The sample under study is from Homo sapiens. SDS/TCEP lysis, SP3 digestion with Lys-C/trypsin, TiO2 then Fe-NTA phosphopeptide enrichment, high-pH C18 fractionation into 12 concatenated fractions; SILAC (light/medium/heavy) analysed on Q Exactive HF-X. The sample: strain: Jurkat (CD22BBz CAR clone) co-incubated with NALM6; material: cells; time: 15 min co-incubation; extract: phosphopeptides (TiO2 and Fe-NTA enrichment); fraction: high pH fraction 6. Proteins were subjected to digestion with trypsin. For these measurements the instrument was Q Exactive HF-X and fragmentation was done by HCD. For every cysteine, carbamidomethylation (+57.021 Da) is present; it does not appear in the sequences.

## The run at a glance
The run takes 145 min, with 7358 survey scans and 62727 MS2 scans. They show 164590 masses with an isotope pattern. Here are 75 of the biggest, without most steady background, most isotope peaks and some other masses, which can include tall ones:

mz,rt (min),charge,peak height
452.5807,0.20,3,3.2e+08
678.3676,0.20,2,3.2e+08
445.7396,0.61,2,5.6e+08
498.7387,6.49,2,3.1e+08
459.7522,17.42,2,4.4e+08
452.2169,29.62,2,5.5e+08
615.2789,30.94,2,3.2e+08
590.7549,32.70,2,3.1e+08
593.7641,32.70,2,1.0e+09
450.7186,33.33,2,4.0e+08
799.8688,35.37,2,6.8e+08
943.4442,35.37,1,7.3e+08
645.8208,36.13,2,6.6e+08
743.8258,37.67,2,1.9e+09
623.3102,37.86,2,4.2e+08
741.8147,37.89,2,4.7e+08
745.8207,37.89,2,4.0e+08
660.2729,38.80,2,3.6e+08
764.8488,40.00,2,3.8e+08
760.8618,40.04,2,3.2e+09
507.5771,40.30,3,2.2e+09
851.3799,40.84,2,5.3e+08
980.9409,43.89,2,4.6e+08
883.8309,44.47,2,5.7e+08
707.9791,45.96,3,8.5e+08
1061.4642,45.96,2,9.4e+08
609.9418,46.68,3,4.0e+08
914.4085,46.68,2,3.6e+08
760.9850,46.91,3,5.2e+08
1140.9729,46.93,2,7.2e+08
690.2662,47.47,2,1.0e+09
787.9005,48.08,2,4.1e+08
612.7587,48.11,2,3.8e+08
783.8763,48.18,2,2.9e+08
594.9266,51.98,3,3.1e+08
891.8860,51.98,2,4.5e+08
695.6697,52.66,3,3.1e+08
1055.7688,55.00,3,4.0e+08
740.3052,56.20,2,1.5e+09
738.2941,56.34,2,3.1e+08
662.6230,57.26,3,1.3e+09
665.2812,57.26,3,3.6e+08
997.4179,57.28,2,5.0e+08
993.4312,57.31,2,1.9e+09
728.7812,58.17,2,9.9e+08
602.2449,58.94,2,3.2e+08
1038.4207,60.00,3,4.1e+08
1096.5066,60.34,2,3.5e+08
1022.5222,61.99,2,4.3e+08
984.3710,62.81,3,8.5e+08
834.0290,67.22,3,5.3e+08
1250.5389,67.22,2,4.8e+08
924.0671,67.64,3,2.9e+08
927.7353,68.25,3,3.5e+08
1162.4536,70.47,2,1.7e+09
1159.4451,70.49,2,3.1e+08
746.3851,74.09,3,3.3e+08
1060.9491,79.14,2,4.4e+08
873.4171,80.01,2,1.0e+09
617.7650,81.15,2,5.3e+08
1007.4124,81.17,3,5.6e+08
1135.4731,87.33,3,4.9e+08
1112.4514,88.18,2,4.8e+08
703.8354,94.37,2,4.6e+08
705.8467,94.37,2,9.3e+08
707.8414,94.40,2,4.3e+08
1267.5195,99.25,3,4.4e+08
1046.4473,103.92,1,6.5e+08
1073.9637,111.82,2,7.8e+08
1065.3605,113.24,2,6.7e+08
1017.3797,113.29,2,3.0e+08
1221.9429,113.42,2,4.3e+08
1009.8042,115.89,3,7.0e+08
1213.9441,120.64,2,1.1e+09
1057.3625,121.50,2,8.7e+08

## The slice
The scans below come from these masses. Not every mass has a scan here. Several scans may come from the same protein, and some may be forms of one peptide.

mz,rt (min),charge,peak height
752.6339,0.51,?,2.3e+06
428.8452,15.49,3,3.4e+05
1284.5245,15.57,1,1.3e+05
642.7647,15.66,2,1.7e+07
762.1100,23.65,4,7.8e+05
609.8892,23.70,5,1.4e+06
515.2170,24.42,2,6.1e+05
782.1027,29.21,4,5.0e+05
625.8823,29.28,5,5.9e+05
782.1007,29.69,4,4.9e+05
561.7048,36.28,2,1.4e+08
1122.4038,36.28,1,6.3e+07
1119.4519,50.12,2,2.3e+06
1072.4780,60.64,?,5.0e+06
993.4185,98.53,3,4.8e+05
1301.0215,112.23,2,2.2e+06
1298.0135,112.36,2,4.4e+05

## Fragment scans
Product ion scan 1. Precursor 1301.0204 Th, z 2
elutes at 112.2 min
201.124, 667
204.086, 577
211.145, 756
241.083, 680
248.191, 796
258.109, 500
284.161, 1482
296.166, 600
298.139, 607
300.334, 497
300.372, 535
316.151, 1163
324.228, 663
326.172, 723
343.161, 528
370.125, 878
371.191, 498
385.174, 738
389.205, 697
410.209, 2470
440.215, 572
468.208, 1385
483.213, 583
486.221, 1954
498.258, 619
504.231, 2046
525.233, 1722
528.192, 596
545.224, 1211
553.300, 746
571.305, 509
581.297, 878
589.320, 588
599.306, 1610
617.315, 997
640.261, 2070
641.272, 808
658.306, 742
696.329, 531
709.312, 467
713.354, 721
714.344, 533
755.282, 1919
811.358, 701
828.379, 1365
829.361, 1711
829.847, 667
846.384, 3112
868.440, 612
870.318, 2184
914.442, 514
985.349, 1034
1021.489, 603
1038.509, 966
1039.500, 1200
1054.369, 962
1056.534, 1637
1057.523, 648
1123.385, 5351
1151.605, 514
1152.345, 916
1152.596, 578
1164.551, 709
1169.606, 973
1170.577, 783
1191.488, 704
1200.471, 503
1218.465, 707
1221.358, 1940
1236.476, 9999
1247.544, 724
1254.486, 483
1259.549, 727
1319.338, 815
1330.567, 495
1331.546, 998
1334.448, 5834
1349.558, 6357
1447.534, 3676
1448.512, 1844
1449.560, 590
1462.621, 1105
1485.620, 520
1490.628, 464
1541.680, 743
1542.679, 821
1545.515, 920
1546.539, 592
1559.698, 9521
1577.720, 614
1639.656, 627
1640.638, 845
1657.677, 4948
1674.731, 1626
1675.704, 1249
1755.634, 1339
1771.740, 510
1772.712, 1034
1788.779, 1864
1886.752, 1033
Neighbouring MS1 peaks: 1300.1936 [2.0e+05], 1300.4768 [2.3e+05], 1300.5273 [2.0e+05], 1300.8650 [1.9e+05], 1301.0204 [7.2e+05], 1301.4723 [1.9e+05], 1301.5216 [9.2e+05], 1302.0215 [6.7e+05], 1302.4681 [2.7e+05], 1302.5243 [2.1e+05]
Fragment annotation: 296.166 is y2+, 410.209 is y3+, 525.233 is y4+, 640.261 is y5+, 755.282 is y6+, 870.318 is y7+, 985.349 is y8+, 1152.345 is y9+, 1319.338 is y10+, 1545.515 is y12+, 1755.634 is y14+, 389.205 is b4+, 504.231 is b5+, 617.315 is b6+, 846.384 is b8+, 1056.534 is b10+, 1169.606 is b11+, 1054.369 is y9-H3PO4+, 1221.358 is y10-H3PO4+, 1334.448 is y11-H3PO4+, 1447.534 is y12-H3PO4+, 1657.677 is y14-H3PO4+, 1772.712 is y15-H3PO4+, 1886.752 is y16-H3PO4+, 284.161 is b3-H2O+, 371.191 is b4-H2O+, 486.221 is b5-H2O+, 599.306 is b6-H2O+, 713.354 is b7-H2O+, 714.344 is b7-NH3+, 828.379 is b8-H2O+, 829.361 is b8-NH3+, 1038.509 is b10-H2O+, 1039.500 is b10-NH3+, 1151.605 is b11-H2O+, 1152.596 is b11-NH3+, 589.320 is a6+, 201.124 is int. SL, 211.145 is int. PI, 298.139 is int. LSD-H2O, 316.151 is int. LSD, 324.228 is int. PII, 326.172 is int. DPI, 343.161 is int. DLN, 440.215 is int. LNDP
Peptide: TSLSDLNDPIILS[Phospho]S[Phospho]DDDDDNDR[Label:13C(6)] [near certain, 99%]
From: Sentrin-specific protease 6 (SENP6, Q9GZR1)

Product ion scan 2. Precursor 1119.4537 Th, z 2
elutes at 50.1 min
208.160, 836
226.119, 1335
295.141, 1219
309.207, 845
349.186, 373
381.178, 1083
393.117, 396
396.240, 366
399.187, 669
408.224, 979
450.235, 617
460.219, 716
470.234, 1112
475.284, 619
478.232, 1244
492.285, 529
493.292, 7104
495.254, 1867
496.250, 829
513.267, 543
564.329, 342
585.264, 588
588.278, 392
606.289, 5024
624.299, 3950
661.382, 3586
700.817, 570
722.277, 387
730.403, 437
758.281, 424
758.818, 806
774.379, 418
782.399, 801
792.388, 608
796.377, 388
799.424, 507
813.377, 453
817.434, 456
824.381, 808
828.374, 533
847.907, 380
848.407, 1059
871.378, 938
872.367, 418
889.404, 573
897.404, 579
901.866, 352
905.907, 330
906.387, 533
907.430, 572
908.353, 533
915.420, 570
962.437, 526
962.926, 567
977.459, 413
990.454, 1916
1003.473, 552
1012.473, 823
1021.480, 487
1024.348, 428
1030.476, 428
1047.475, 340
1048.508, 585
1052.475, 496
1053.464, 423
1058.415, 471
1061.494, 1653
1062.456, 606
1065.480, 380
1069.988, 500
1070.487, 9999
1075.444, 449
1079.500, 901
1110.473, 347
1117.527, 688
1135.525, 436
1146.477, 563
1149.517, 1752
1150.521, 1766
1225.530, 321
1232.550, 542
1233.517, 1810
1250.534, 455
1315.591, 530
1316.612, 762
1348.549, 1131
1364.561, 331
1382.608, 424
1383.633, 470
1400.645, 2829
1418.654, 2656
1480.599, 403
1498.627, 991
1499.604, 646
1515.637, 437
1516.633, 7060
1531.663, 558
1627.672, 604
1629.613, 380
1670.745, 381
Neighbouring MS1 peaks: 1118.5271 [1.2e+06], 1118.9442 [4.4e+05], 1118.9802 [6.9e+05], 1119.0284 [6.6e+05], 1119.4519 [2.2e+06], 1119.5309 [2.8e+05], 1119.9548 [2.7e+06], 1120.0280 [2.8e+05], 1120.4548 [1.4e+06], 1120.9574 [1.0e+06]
Fragment annotation: 208.160 is y2+, 309.207 is y3+, 396.240 is y4+, 493.292 is y5+, 564.329 is y6+, 661.382 is y7+, 828.374 is y8+, 915.420 is y9+, 1075.444 is y10+, 1146.477 is y11+, 1233.517 is y12+, 1348.549 is y13+, 1516.633 is y15+, 758.818 is y15++, 871.378 is y17++, 722.277 is b6+, 475.284 is y5-H2O+, 730.403 is y8-H3PO4+, 817.434 is y9-H3PO4+, 897.404 is y9-H2O+, 977.459 is y10-H3PO4+, 1058.415 is y10-NH3+, 1048.508 is y11-H3PO4+, 1418.654 is y15-H3PO4+, 1498.627 is y15-H2O+, 1499.604 is y15-NH3+, 1627.672 is y16-NH3+, 962.437 is y19-H3PO4++, 399.187 is b4-H3PO4+, 624.299 is b6-H3PO4+, 792.388 is b8-H3PO4+, 1065.480 is b11-H3PO4+, 226.119 is int. PQ, 393.117 is int. S[Phospho]PQ
Peptide: ESIS[Phospho]PQPADSACSS[Phospho]PAPSTGK[Label:2H(4)] [very likely, 90%]; else ES[Phospho]ISPQPADSACSS[Phospho]PAPSTGK[Label:2H(4)] [long shot, 10%]
From: Sentrin-specific protease 6 (SENP6, Q9GZR1)

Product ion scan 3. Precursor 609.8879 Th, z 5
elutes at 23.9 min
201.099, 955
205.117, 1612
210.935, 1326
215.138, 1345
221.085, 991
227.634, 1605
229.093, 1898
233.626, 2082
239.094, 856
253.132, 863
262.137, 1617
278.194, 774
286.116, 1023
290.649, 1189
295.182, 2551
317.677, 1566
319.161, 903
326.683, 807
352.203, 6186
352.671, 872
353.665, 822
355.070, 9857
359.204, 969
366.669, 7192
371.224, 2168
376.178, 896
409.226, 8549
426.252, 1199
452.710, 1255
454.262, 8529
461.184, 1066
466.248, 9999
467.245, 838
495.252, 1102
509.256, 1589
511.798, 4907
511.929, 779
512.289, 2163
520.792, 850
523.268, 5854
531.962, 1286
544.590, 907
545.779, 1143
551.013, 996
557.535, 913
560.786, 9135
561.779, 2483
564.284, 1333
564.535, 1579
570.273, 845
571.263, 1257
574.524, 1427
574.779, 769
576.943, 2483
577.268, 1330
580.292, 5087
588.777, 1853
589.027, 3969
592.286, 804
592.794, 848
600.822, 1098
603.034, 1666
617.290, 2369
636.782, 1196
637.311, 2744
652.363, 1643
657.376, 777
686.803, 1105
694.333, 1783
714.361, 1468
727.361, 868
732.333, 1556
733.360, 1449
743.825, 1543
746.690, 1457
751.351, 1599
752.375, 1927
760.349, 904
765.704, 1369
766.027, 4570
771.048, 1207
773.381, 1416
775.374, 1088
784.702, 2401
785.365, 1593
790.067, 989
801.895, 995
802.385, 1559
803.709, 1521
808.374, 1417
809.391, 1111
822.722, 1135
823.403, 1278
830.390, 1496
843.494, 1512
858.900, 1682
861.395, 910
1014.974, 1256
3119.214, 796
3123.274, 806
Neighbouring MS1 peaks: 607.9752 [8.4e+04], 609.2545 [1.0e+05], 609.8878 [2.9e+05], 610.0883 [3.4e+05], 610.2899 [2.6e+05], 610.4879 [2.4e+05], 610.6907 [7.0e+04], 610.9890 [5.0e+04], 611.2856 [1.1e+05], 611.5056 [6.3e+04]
Fragment annotation: 295.182 is y3+, 352.203 is y4+, 409.226 is y5+, 205.117 is y5++, 466.248 is y6+, 233.626 is y6++, 523.268 is y7+, 262.137 is y7++, 580.292 is y8+, 290.649 is y8++, 637.311 is y9+, 319.161 is y9++, 694.333 is y10+, 751.351 is y11+, 376.178 is y11++, 808.374 is y12+, 1014.974 is y25++, 766.027 is y28+++, 371.224 is b3+, 452.710 is b8++, 509.256 is b9++, 746.690 is b22+++, 765.704 is b23+++, 784.702 is b24+++, 803.709 is b25+++, 822.722 is b26+++, 830.390 is y22-H2O++, 858.900 is y23-H2O++, 454.262 is b4-H3PO4+, 227.634 is b4-H3PO4++, 652.363 is b6-H3PO4+, 732.333 is b6-H2O+, 326.683 is b6-H3PO4++, 366.669 is b6-H2O++, 229.093 is int. GGGG
Peptide: R[Label:13C(6)]AHT[Phospho]PTPGIYMGR[Label:13C(6)]PTHSGGGGGGGGGGGGGGGGR[Label:13C(6)] [very likely, 90%]
From: Transformer-2 protein homolog alpha (TRA2A, Q13595)

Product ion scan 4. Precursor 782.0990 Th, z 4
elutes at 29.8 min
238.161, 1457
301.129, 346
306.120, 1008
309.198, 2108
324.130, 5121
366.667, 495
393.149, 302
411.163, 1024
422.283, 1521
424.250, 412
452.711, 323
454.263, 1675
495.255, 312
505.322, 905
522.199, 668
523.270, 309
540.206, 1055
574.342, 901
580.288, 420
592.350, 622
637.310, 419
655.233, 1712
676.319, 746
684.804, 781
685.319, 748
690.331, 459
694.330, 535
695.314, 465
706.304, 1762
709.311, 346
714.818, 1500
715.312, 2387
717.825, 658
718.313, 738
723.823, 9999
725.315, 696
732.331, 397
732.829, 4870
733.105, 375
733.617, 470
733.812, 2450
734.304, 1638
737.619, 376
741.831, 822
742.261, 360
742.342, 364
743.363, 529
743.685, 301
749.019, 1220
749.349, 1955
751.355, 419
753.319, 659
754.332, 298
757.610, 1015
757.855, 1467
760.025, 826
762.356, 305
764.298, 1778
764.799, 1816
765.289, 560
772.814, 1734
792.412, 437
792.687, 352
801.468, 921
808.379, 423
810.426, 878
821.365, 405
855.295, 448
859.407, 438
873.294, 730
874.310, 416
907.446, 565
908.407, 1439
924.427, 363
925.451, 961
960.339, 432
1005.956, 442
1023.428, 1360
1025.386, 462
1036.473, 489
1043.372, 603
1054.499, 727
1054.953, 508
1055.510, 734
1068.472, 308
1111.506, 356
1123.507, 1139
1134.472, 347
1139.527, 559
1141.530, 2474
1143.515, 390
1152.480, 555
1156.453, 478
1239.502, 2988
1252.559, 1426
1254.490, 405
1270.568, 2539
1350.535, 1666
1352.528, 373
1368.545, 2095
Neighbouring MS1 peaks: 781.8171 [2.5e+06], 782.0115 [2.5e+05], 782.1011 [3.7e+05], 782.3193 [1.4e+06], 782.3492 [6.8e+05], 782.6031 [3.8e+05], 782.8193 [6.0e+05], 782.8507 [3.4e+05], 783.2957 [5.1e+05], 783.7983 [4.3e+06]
Fragment annotation: 238.161 is y2+, 523.270 is y7+, 580.288 is y8+, 637.310 is y9+, 694.330 is y10+, 751.355 is y11+, 808.379 is y12+, 1036.473 is y16+, 1054.953 is y25++, 1111.506 is y26++, 792.687 is y28+++, 452.711 is b8++, 684.804 is b12++, 754.332 is b21+++, 749.349 is y21-H3PO4++, 924.427 is y24-H3PO4++, 1005.956 is y25-H3PO4++, 1139.527 is y28-H3PO4++, 454.263 is b4-H3PO4+, 732.331 is b6-H2O+, 366.667 is b6-H2O++, 757.610 is p-H3PO4++++, 757.855 is p-H3PO4++++ iso1
Peptide: R[Label:13C(6)]AHT[Phospho]PTPGIYMGR[Label:13C(6)]PTHS[Phospho]GGGGGGGGGGGGGGGGR[Label:13C(6)] [toss-up, 40%]; else R[Label:13C(6)]AHT[Phospho]PTPGIYMGR[Label:13C(6)]PT[Phospho]HSGGGGGGGGGGGGGGGGR[Label:13C(6)] [long shot, 25%]; else R[Label:13C(6)]AHT[Phospho]PT[Phospho]PGIYMGR[Label:13C(6)]PTHSGGGGGGGGGGGGGGGGR[Label:13C(6)] [long shot, 10%]; else R[Label:13C(6)]AHTPT[Phospho]PGIYMGR[Label:13C(6)]PTHS[Phospho]GGGGGGGGGGGGGGGGR[Label:13C(6)] [long shot, 5%]
From: Transformer-2 protein homolog alpha (TRA2A, Q13595), if the peptide is right

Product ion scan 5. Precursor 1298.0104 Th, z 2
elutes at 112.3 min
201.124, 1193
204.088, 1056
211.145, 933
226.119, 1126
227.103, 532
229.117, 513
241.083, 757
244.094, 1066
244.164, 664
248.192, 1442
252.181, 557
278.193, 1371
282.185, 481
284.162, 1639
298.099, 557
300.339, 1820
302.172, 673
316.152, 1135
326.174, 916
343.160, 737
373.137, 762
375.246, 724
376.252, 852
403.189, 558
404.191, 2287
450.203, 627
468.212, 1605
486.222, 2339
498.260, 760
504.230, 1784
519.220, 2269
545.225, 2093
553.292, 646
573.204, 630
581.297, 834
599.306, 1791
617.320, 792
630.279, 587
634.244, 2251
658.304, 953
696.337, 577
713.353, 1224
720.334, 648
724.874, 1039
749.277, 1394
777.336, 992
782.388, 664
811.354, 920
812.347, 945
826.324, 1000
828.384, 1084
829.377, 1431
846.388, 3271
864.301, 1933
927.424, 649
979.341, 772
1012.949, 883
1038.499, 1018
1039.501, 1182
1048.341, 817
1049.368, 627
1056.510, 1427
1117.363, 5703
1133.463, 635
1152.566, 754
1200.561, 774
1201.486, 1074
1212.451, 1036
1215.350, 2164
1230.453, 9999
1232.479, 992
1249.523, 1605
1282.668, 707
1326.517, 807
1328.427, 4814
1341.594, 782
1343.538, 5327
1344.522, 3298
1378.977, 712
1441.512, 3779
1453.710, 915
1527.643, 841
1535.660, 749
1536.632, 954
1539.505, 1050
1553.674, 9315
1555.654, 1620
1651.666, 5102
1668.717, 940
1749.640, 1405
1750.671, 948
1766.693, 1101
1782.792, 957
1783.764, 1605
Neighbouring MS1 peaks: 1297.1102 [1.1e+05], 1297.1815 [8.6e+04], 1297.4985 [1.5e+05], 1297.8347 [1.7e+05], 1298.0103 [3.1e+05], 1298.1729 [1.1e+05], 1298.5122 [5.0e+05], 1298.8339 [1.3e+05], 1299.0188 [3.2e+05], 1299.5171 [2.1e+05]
Relative to scan 1, the neutral mass is about 6.02 Da lighter. The peaks in common include that scan's b5+, b6+, b8+ and b10+. Moved by the same mass: scan 1's y3+ to 404.191, y4+ to 519.220, y5+ to 634.244, y6+ to 749.277, y7+ to 864.301.
Fragment annotation: 404.191 is y3+, 519.220 is y4+, 634.244 is y5+, 749.277 is y6+, 864.301 is y7+, 979.341 is y8+, 1539.505 is y12+, 1749.640 is y14+, 302.172 is b3+, 504.230 is b5+, 617.320 is b6+, 846.388 is b8+, 1056.510 is b10+, 1282.668 is b12+, 1048.341 is y9-H3PO4+, 1215.350 is y10-H3PO4+, 1328.427 is y11-H3PO4+, 1441.512 is y12-H3PO4+, 1651.666 is y14-H3PO4+, 826.324 is y14-H3PO4++, 1766.693 is y15-H3PO4+, 284.162 is b3-H2O+, 486.222 is b5-H2O+, 599.306 is b6-H2O+, 713.353 is b7-H2O+, 828.384 is b8-H2O+, 829.377 is b8-NH3+, 1038.499 is b10-H2O+, 1039.501 is b10-NH3+, 1152.566 is b11-NH3+, 316.152 is int. LSD, 326.174 is int. DPI, 343.160 is int. DLN
Peptide: TSLSDLNDPIILS[Phospho]S[Phospho]DDDDDNDR [near certain, 99%]
From: Sentrin-specific protease 6 (SENP6, Q9GZR1)

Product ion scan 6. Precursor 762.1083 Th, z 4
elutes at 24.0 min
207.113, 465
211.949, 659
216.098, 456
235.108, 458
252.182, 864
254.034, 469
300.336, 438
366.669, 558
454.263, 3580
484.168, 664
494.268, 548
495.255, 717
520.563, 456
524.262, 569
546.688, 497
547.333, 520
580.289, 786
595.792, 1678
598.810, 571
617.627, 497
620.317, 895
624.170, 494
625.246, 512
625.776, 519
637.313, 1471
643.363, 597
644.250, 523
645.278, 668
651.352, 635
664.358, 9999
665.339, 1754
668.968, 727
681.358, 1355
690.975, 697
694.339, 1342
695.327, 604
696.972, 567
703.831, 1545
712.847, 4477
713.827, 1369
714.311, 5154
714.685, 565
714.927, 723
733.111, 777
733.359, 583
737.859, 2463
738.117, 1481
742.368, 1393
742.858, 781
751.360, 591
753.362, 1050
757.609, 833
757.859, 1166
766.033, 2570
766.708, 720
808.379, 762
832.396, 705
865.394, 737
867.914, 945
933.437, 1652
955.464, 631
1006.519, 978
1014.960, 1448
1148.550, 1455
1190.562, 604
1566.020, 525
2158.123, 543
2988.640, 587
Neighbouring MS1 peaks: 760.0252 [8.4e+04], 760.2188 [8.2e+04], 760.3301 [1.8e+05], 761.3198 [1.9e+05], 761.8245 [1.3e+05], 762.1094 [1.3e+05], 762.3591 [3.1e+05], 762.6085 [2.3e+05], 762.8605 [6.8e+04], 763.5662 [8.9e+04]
The same neutral mass as scan 3, in a different charge state and at about the same time. Recurring here: scan 3's y8+, y9+, y10+, y11+, y12+, y25++ and y28+++.
Fragment annotation: 580.289 is y8+, 637.313 is y9+, 694.339 is y10+, 751.360 is y11+, 808.379 is y12+, 865.394 is y13+, 867.914 is y23++, 1014.960 is y25++, 714.685 is y26+++, 1148.550 is y28++, 766.033 is y28+++, 933.437 is b16++, 1190.562 is y29-NH3++, 454.263 is b4-H3PO4+, 366.669 is b6-H2O++, 757.609 is p-H2O++++, 757.859 is p-NH3++++
Peptide: R[Label:13C(6)]AHT[Phospho]PTPGIYMGR[Label:13C(6)]PTHSGGGGGGGGGGGGGGGGR[Label:13C(6)] [likely, 80%]; else R[Label:13C(6)]AHTPT[Phospho]PGIYMGR[Label:13C(6)]PTHSGGGGGGGGGGGGGGGGR[Label:13C(6)] [long shot, 10%]
From: Transformer-2 protein homolog alpha (TRA2A, Q13595)

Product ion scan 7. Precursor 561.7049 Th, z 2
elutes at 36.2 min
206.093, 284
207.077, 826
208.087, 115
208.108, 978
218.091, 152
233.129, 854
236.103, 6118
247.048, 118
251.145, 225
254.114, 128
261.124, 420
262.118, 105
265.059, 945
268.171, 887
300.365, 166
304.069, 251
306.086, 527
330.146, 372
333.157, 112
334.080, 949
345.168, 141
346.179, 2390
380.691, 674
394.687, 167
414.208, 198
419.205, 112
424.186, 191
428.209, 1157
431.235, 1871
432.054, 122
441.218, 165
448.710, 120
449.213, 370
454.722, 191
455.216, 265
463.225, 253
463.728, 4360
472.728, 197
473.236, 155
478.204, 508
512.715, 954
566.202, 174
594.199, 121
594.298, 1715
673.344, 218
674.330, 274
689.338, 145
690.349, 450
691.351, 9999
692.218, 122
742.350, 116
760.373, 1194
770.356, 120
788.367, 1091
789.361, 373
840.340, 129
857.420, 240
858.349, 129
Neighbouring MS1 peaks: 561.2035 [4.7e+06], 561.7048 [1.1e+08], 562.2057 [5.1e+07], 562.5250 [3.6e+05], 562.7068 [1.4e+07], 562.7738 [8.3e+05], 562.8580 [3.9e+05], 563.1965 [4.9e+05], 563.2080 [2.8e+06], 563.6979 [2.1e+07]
Fragment annotation: 268.171 is y2+, 431.235 is y3+, 594.298 is y4+, 691.351 is y5+, 346.179 is y5++, 858.349 is y6+, 478.204 is y7++, 265.059 is b2+, 432.054 is b3+, 251.145 is y2-NH3+, 414.208 is y3-NH3+, 673.344 is y5-H2O+, 674.330 is y5-NH3+, 760.373 is y6-H3PO4+, 840.340 is y6-H2O+, 380.691 is y6-H3PO4++, 857.420 is y7-H3PO4+, 247.048 is b2-H2O+, 334.080 is b3-H3PO4+, 594.199 is b5-H3PO4+, 512.715 is p-H3PO4++, 233.129 is int. PY-CO, 261.124 is int. PY, 424.186 is int. PYY
Peptide: S[Phospho]PS[Phospho]PYYSR[Label:13C(6)] [near certain, 99%]
From: Transformer-2 protein homolog alpha (TRA2A, Q13595) (or a close relative)

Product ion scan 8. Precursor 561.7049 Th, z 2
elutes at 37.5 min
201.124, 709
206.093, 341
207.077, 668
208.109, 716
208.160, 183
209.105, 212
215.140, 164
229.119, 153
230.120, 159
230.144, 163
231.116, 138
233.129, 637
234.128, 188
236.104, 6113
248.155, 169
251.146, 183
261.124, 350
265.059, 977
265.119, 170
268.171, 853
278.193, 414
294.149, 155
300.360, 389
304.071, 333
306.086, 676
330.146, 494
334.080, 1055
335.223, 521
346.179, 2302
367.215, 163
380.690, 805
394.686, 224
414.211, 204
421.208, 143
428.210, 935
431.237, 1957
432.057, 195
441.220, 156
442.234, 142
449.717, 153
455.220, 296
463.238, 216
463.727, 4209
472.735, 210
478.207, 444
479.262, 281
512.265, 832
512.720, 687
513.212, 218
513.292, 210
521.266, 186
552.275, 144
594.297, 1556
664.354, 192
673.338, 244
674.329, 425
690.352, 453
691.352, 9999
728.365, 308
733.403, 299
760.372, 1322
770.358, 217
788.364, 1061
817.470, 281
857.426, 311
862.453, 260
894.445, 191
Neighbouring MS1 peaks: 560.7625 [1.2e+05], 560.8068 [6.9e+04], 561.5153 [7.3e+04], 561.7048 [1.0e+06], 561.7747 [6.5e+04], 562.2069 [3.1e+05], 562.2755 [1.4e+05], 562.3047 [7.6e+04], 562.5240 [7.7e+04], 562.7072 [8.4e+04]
Same precursor as scan 7. The peaks in common include scan 7's b2+, b3+, y2+, y3+, y4+, y5+, y5++ and y7++.
Fragment annotation: 268.171 is y2+, 431.237 is y3+, 594.297 is y4+, 691.352 is y5+, 346.179 is y5++, 478.207 is y7++, 265.059 is b2+, 432.057 is b3+, 251.146 is y2-NH3+, 414.211 is y3-NH3+, 673.338 is y5-H2O+, 674.329 is y5-NH3+, 760.372 is y6-H3PO4+, 380.690 is y6-H3PO4++, 857.426 is y7-H3PO4+, 334.080 is b3-H3PO4+, 512.720 is p-H3PO4++, 233.129 is int. PY-CO, 261.124 is int. PY
Peptide: S[Phospho]PS[Phospho]PYYSR[Label:13C(6)] [near certain, 99%]
From: Transformer-2 protein homolog alpha (TRA2A, Q13595) (or a close relative)

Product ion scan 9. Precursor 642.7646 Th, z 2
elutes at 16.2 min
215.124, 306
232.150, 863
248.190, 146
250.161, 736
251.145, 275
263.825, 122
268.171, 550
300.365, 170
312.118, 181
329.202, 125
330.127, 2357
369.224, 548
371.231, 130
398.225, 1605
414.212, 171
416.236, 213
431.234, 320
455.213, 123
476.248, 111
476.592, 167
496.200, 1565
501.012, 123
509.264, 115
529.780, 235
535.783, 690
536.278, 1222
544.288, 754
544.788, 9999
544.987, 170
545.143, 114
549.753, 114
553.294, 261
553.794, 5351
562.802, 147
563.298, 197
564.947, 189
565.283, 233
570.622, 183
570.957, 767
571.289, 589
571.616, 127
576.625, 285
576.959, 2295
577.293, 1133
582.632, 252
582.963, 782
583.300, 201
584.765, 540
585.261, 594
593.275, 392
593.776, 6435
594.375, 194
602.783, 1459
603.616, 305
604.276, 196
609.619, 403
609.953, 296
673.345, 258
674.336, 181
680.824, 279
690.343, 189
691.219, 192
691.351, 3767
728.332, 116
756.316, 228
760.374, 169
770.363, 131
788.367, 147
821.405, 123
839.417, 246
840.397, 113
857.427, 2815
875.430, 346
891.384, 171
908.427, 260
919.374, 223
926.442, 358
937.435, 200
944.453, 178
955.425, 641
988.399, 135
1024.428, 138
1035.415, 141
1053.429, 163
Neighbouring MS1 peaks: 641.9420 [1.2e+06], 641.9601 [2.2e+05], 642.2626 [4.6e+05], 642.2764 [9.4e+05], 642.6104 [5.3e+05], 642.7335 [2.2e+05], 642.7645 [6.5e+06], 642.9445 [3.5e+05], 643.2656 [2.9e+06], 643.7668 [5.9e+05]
Compared with scan 7, the neutral mass is about 162.12 Da heavier. Shared peaks include scan 7's y2+, y3+ and y5+.
Fragment annotation: 268.171 is y2+, 431.234 is y3+, 691.351 is y5+, 330.127 is b2+, 250.161 is y2-H2O+, 251.145 is y2-NH3+, 414.212 is y3-NH3+, 673.345 is y5-H2O+, 760.374 is y6-H3PO4+, 857.427 is y7-H3PO4+, 1024.428 is y8-H3PO4+, 232.150 is b2-H3PO4+, 312.118 is b2-H2O+, 329.202 is b3-H3PO4+, 496.200 is b4-H3PO4+, 756.316 is b6-H3PO4+, 919.374 is b7-H3PO4+, 593.776 is p-H3PO4++
Peptide: R[Label:13C(6)]S[Phospho]PS[Phospho]PYYSR[Label:13C(6)] [near certain, 99%]
From: Transformer-2 protein homolog alpha (TRA2A, Q13595) (or a close relative)

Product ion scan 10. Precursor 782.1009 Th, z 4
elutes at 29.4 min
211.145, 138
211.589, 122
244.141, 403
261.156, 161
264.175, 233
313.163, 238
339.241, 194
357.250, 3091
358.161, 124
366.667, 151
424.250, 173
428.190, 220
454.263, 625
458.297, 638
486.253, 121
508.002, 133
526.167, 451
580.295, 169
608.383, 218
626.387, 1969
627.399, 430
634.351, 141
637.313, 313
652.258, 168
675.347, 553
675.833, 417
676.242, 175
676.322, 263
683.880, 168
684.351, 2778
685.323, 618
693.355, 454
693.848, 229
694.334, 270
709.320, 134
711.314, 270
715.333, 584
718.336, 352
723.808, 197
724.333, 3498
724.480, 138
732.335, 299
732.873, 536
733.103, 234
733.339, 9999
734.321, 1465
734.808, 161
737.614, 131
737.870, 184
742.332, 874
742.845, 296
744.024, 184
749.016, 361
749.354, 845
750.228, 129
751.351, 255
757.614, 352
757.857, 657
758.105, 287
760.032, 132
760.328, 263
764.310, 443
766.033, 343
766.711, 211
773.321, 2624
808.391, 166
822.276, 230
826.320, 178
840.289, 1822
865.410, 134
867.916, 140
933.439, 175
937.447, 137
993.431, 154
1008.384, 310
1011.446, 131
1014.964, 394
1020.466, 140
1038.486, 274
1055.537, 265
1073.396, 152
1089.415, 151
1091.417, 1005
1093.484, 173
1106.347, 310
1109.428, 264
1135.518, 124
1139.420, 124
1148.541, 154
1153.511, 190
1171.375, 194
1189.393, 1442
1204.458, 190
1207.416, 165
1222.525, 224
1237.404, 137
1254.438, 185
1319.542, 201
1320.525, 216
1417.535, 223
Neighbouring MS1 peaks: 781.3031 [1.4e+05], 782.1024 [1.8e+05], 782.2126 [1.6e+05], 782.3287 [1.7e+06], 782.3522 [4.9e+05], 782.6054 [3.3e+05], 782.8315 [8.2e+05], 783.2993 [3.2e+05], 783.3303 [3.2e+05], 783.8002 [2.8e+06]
Relative to scan 3, the neutral mass is about 79.97 Da heavier. Shared peaks include scan 3's y8+, y9+, y10+, y11+, y12+, y25++ and y28+++.
Fragment annotation: 580.295 is y8+, 637.313 is y9+, 694.334 is y10+, 751.351 is y11+, 808.391 is y12+, 865.410 is y13+, 1093.484 is y17+, 867.916 is y23++, 933.439 is y24++, 1014.964 is y25++, 1148.541 is y28++, 766.033 is y28+++, 723.808 is y32++++, 734.321 is y11-NH3+, 454.263 is b4-H3PO4+, 732.335 is b6-H3PO4+, 366.667 is b6-H3PO4++, 757.614 is p-H3PO4++++
Peptide: R[Label:13C(6)]AHT[Phospho]PT[Phospho]PGIYMGR[Label:13C(6)]PTHSGGGGGGGGGGGGGGGGR[Label:13C(6)] [very likely, 90%]
From: Transformer-2 protein homolog alpha (TRA2A, Q13595)

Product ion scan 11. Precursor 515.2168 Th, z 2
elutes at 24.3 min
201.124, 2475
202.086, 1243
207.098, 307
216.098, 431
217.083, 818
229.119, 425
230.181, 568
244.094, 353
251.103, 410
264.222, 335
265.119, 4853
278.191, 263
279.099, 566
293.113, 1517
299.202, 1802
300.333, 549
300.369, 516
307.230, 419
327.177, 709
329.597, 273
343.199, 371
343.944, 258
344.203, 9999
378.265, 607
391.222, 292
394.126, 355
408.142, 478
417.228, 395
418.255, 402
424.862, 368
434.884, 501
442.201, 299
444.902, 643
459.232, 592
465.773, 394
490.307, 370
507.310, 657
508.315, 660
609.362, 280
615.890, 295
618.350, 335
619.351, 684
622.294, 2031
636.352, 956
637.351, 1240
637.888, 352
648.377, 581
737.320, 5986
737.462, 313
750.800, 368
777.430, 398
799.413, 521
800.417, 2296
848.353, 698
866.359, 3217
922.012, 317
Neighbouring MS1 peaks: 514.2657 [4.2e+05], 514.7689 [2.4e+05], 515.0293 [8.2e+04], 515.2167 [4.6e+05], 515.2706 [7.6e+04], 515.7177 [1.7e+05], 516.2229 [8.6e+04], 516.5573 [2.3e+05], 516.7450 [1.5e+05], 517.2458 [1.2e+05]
Fragment annotation: 344.203 is y2+, 459.232 is y3+, 622.294 is y4+, 737.320 is y5+, 866.359 is y6+, 293.113 is b2+, 408.142 is b3+, 327.177 is y2-NH3+, 442.201 is y3-NH3+, 848.353 is y6-H2O+, 265.119 is a2+, 251.103 is int. DY-CO, 279.099 is int. DY, 394.126 is int. DYD
Peptide: YEDYDYR[Label:13C(6)] [near certain, 99%]
From: Transformer-2 protein homolog alpha (TRA2A, Q13595)

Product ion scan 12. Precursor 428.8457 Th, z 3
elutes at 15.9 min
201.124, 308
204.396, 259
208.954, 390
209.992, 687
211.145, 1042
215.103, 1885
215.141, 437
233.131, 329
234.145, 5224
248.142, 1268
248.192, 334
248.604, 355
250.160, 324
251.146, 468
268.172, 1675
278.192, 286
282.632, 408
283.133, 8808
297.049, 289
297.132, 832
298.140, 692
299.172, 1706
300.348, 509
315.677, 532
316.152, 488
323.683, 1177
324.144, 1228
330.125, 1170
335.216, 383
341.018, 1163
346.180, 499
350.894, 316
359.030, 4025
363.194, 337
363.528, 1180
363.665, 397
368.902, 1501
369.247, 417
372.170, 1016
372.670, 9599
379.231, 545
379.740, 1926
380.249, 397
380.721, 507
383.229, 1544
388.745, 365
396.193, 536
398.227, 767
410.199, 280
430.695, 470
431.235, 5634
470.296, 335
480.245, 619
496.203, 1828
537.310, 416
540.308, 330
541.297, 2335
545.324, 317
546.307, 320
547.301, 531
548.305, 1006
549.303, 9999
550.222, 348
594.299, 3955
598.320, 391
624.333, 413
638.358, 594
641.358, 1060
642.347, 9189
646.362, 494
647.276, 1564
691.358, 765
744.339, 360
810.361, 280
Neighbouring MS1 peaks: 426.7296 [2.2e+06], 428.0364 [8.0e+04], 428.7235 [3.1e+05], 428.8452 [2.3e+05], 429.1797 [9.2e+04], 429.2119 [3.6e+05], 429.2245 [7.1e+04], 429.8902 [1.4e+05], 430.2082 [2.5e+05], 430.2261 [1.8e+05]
Same neutral mass as scan 9, at another charge and at about the same time. Recurring here: scan 9's b2+, y2+, y3+ and y5+.
Fragment annotation: 268.172 is y2+, 431.235 is y3+, 594.299 is y4+, 691.358 is y5+, 346.180 is y5++, 330.125 is b2+, 250.160 is y2-H2O+, 251.146 is y2-NH3+, 496.203 is b4-H3PO4+, 248.604 is b4-H3PO4++, 297.132 is b5-H3PO4++, 396.193 is p-H3PO4+++
Peptide: R[Label:13C(6)]S[Phospho]PS[Phospho]PYYSR[Label:13C(6)] [near certain, 99%]
From: Transformer-2 protein homolog alpha (TRA2A, Q13595) (or a close relative)

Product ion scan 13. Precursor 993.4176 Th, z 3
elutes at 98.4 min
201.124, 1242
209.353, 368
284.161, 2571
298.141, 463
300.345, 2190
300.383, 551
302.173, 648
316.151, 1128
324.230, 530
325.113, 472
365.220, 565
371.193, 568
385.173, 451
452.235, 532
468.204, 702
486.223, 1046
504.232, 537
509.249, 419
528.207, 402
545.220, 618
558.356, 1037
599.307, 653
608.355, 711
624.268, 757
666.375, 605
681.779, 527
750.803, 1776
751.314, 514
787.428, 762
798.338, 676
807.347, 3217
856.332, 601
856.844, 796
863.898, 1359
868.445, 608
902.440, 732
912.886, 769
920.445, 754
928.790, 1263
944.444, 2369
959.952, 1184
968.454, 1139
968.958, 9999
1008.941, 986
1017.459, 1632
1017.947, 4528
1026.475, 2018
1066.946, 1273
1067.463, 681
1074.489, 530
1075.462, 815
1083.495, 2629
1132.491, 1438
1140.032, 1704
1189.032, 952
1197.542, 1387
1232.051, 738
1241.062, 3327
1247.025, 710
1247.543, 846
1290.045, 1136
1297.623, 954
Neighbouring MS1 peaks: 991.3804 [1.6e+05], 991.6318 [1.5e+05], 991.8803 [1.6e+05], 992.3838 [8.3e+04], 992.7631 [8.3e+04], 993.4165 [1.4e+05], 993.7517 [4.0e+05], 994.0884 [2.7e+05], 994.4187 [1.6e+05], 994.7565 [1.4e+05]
Compared with scan 1, this peptide measures about 377.20 Da heavier. Recurring here: scan 1's b5+. Shifted by that mass: scan 1's y3+ to 787.428 (y6+ here), y4+ to 902.440 (y7+ here), y5+ to 1017.459 (y8+ here), y6+ to 1132.491 (y9+ here), y7+ to 1247.543 (y10+ here).
Fragment annotation: 558.356 is y4+, 787.428 is y6+, 902.440 is y7+, 1017.459 is y8+, 509.249 is y8++, 1132.491 is y9+, 1247.543 is y10+, 624.268 is y10++, 681.779 is y11++, 1066.946 is y17++, 302.173 is b3+, 504.232 is b5+, 856.332 is y14-H3PO4++, 912.886 is y15-H3PO4++, 1017.947 is y17-H3PO4++, 1075.462 is y18-H3PO4++, 1189.032 is y20-H3PO4++, 1290.045 is y22-H3PO4++, 284.161 is b3-H2O+, 371.193 is b4-H2O+, 486.223 is b5-H2O+, 599.307 is b6-H2O+, 298.141 is int. LSD-H2O, 316.151 is int. LSD, 324.230 is int. PII
Peptide: TSLSDLNDPIILS[Phospho]S[Phospho]DDDDDNDR[Label:13C(6)]TNR[Label:13C(6)] [near certain, 99%]
From: Sentrin-specific protease 6 (SENP6, Q9GZR1)

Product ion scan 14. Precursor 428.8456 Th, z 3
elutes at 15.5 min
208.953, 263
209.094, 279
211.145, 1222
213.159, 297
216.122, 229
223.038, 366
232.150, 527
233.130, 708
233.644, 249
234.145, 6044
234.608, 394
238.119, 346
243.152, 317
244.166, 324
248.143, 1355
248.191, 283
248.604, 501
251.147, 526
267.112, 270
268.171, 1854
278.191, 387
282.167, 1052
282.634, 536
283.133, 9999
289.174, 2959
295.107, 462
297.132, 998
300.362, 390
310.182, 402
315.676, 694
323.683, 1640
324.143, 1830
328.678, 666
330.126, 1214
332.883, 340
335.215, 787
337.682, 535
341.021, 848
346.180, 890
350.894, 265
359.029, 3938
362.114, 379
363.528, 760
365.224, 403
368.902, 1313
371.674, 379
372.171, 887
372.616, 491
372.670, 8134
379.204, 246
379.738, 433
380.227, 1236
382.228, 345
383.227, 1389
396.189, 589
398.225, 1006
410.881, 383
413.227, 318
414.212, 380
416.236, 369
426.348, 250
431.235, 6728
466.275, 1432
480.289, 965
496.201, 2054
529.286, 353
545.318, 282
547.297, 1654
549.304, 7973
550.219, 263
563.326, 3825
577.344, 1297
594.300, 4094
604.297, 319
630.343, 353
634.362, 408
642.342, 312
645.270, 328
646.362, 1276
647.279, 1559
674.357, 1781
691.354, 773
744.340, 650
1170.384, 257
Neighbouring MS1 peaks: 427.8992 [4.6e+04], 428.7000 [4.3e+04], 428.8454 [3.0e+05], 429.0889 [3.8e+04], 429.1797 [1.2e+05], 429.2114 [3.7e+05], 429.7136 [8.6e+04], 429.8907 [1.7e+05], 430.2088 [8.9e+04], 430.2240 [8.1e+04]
The same precursor as scan 12 and at about the same time. The peaks in common include scan 12's b2+, y2+, y3+, y4+, y5+ and y5++.
Fragment annotation: 268.171 is y2+, 431.235 is y3+, 216.122 is y3++, 594.300 is y4+, 691.354 is y5+, 346.180 is y5++, 330.126 is b2+, 251.147 is y2-NH3+, 413.227 is y3-H2O+, 414.212 is y3-NH3+, 232.150 is b2-H3PO4+, 496.201 is b4-H3PO4+, 248.604 is b4-H3PO4++, 297.132 is b5-H3PO4++, 396.189 is p-H3PO4+++, 362.114 is int. PS[Phospho]P
Peptide: R[Label:13C(6)]S[Phospho]PS[Phospho]PYYSR[Label:13C(6)] [near certain, 99%]
From: Transformer-2 protein homolog alpha (TRA2A, Q13595) (or a close relative)

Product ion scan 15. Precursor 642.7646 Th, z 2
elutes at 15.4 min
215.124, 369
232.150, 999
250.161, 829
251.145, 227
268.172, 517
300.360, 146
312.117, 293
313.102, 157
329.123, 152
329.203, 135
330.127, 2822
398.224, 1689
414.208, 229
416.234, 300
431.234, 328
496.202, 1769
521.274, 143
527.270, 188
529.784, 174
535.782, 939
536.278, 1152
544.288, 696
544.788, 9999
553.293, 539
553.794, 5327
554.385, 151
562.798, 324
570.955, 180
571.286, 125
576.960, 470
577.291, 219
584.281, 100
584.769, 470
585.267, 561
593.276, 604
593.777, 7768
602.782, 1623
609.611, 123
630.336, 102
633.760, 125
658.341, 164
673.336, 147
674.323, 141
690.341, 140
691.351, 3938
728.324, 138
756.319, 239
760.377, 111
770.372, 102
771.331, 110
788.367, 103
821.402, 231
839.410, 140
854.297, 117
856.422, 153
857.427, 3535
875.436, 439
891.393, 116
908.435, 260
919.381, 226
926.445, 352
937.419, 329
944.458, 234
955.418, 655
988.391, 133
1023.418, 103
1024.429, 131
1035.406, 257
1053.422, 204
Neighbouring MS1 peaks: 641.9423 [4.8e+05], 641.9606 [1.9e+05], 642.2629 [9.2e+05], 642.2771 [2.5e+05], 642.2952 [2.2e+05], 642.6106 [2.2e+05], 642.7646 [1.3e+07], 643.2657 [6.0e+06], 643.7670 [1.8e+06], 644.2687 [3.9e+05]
The same precursor as scan 9. Recurring here: that scan's b2+, y2+, y3+ and y5+.
Fragment annotation: 268.172 is y2+, 431.234 is y3+, 691.351 is y5+, 330.127 is b2+, 854.297 is b6+, 250.161 is y2-H2O+, 251.145 is y2-NH3+, 414.208 is y3-NH3+, 673.336 is y5-H2O+, 674.323 is y5-NH3+, 760.377 is y6-H3PO4+, 857.427 is y7-H3PO4+, 1024.429 is y8-H3PO4+, 232.150 is b2-H3PO4+, 312.117 is b2-H2O+, 313.102 is b2-NH3+, 329.203 is b3-H3PO4+, 496.202 is b4-H3PO4+, 756.319 is b6-H3PO4+, 919.381 is b7-H3PO4+, 593.777 is p-H3PO4++, 633.760 is p-H2O++
Peptide: R[Label:13C(6)]S[Phospho]PS[Phospho]PYYSR[Label:13C(6)] [near certain, 99%]
From: Transformer-2 protein homolog alpha (TRA2A, Q13595) (or a close relative)

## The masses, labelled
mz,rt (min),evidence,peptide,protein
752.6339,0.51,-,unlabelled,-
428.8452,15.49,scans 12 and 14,R[Label:13C(6)]S[Phospho]PS[Phospho]PYYSR[Label:13C(6)],TRA2A (or a close relative)
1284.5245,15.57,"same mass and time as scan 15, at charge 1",R[Label:13C(6)]S[Phospho]PS[Phospho]PYYSR[Label:13C(6)],TRA2A (or a close relative)
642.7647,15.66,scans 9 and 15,R[Label:13C(6)]S[Phospho]PS[Phospho]PYYSR[Label:13C(6)],TRA2A (or a close relative)
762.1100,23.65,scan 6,R[Label:13C(6)]AHT[Phospho]PTPGIYMGR[Label:13C(6)]PTHSGGGGGGGGGGGGGGGGR[Label:13C(6)] (site uncertain),TRA2A
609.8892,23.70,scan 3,R[Label:13C(6)]AHT[Phospho]PTPGIYMGR[Label:13C(6)]PTHSGGGGGGGGGGGGGGGGR[Label:13C(6)],TRA2A
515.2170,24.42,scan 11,YEDYDYR[Label:13C(6)],TRA2A
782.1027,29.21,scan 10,R[Label:13C(6)]AHT[Phospho]PT[Phospho]PGIYMGR[Label:13C(6)]PTHSGGGGGGGGGGGGGGGGR[Label:13C(6)],TRA2A
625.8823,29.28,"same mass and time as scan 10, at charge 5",R[Label:13C(6)]AHT[Phospho]PT[Phospho]PGIYMGR[Label:13C(6)]PTHSGGGGGGGGGGGGGGGGR[Label:13C(6)],TRA2A
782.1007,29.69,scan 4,R[Label:13C(6)]AHT[Phospho]PTPGIYMGR[Label:13C(6)]PTHS[Phospho]GGGGGGGGGGGGGGGGR[Label:13C(6)] (only a guess),"TRA2A, if the peptide is right"
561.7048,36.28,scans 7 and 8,S[Phospho]PS[Phospho]PYYSR[Label:13C(6)],TRA2A (or a close relative)
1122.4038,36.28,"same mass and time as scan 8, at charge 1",S[Phospho]PS[Phospho]PYYSR[Label:13C(6)],TRA2A (or a close relative)
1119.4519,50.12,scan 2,ESIS[Phospho]PQPADSACSS[Phospho]PAPSTGK[Label:2H(4)] (site uncertain),SENP6
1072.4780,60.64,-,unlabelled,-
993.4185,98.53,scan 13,TSLSDLNDPIILS[Phospho]S[Phospho]DDDDDNDR[Label:13C(6)]TNR[Label:13C(6)],SENP6
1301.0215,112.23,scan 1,TSLSDLNDPIILS[Phospho]S[Phospho]DDDDDNDR[Label:13C(6)],SENP6
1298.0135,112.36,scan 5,TSLSDLNDPIILS[Phospho]S[Phospho]DDDDDNDR,SENP6

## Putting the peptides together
- Scans 1, 2, 5 and 13: 3 peptides of Sentrin-specific protease 6 (SENP6, Q9GZR1). These scans cover residues 323-347 and 349-369 of its 1112 residues.
- Scans 3, 6, 7, 8, 9, 10, 11, 12, 14 and 15: 4 peptides of Transformer-2 protein homolog alpha (TRA2A, Q13595). These scans cover residues 199-232, 249-255 and 259-267 of its 282 residues. 2 of the peptides could also come from a close relative. Scan 4 may belong here too.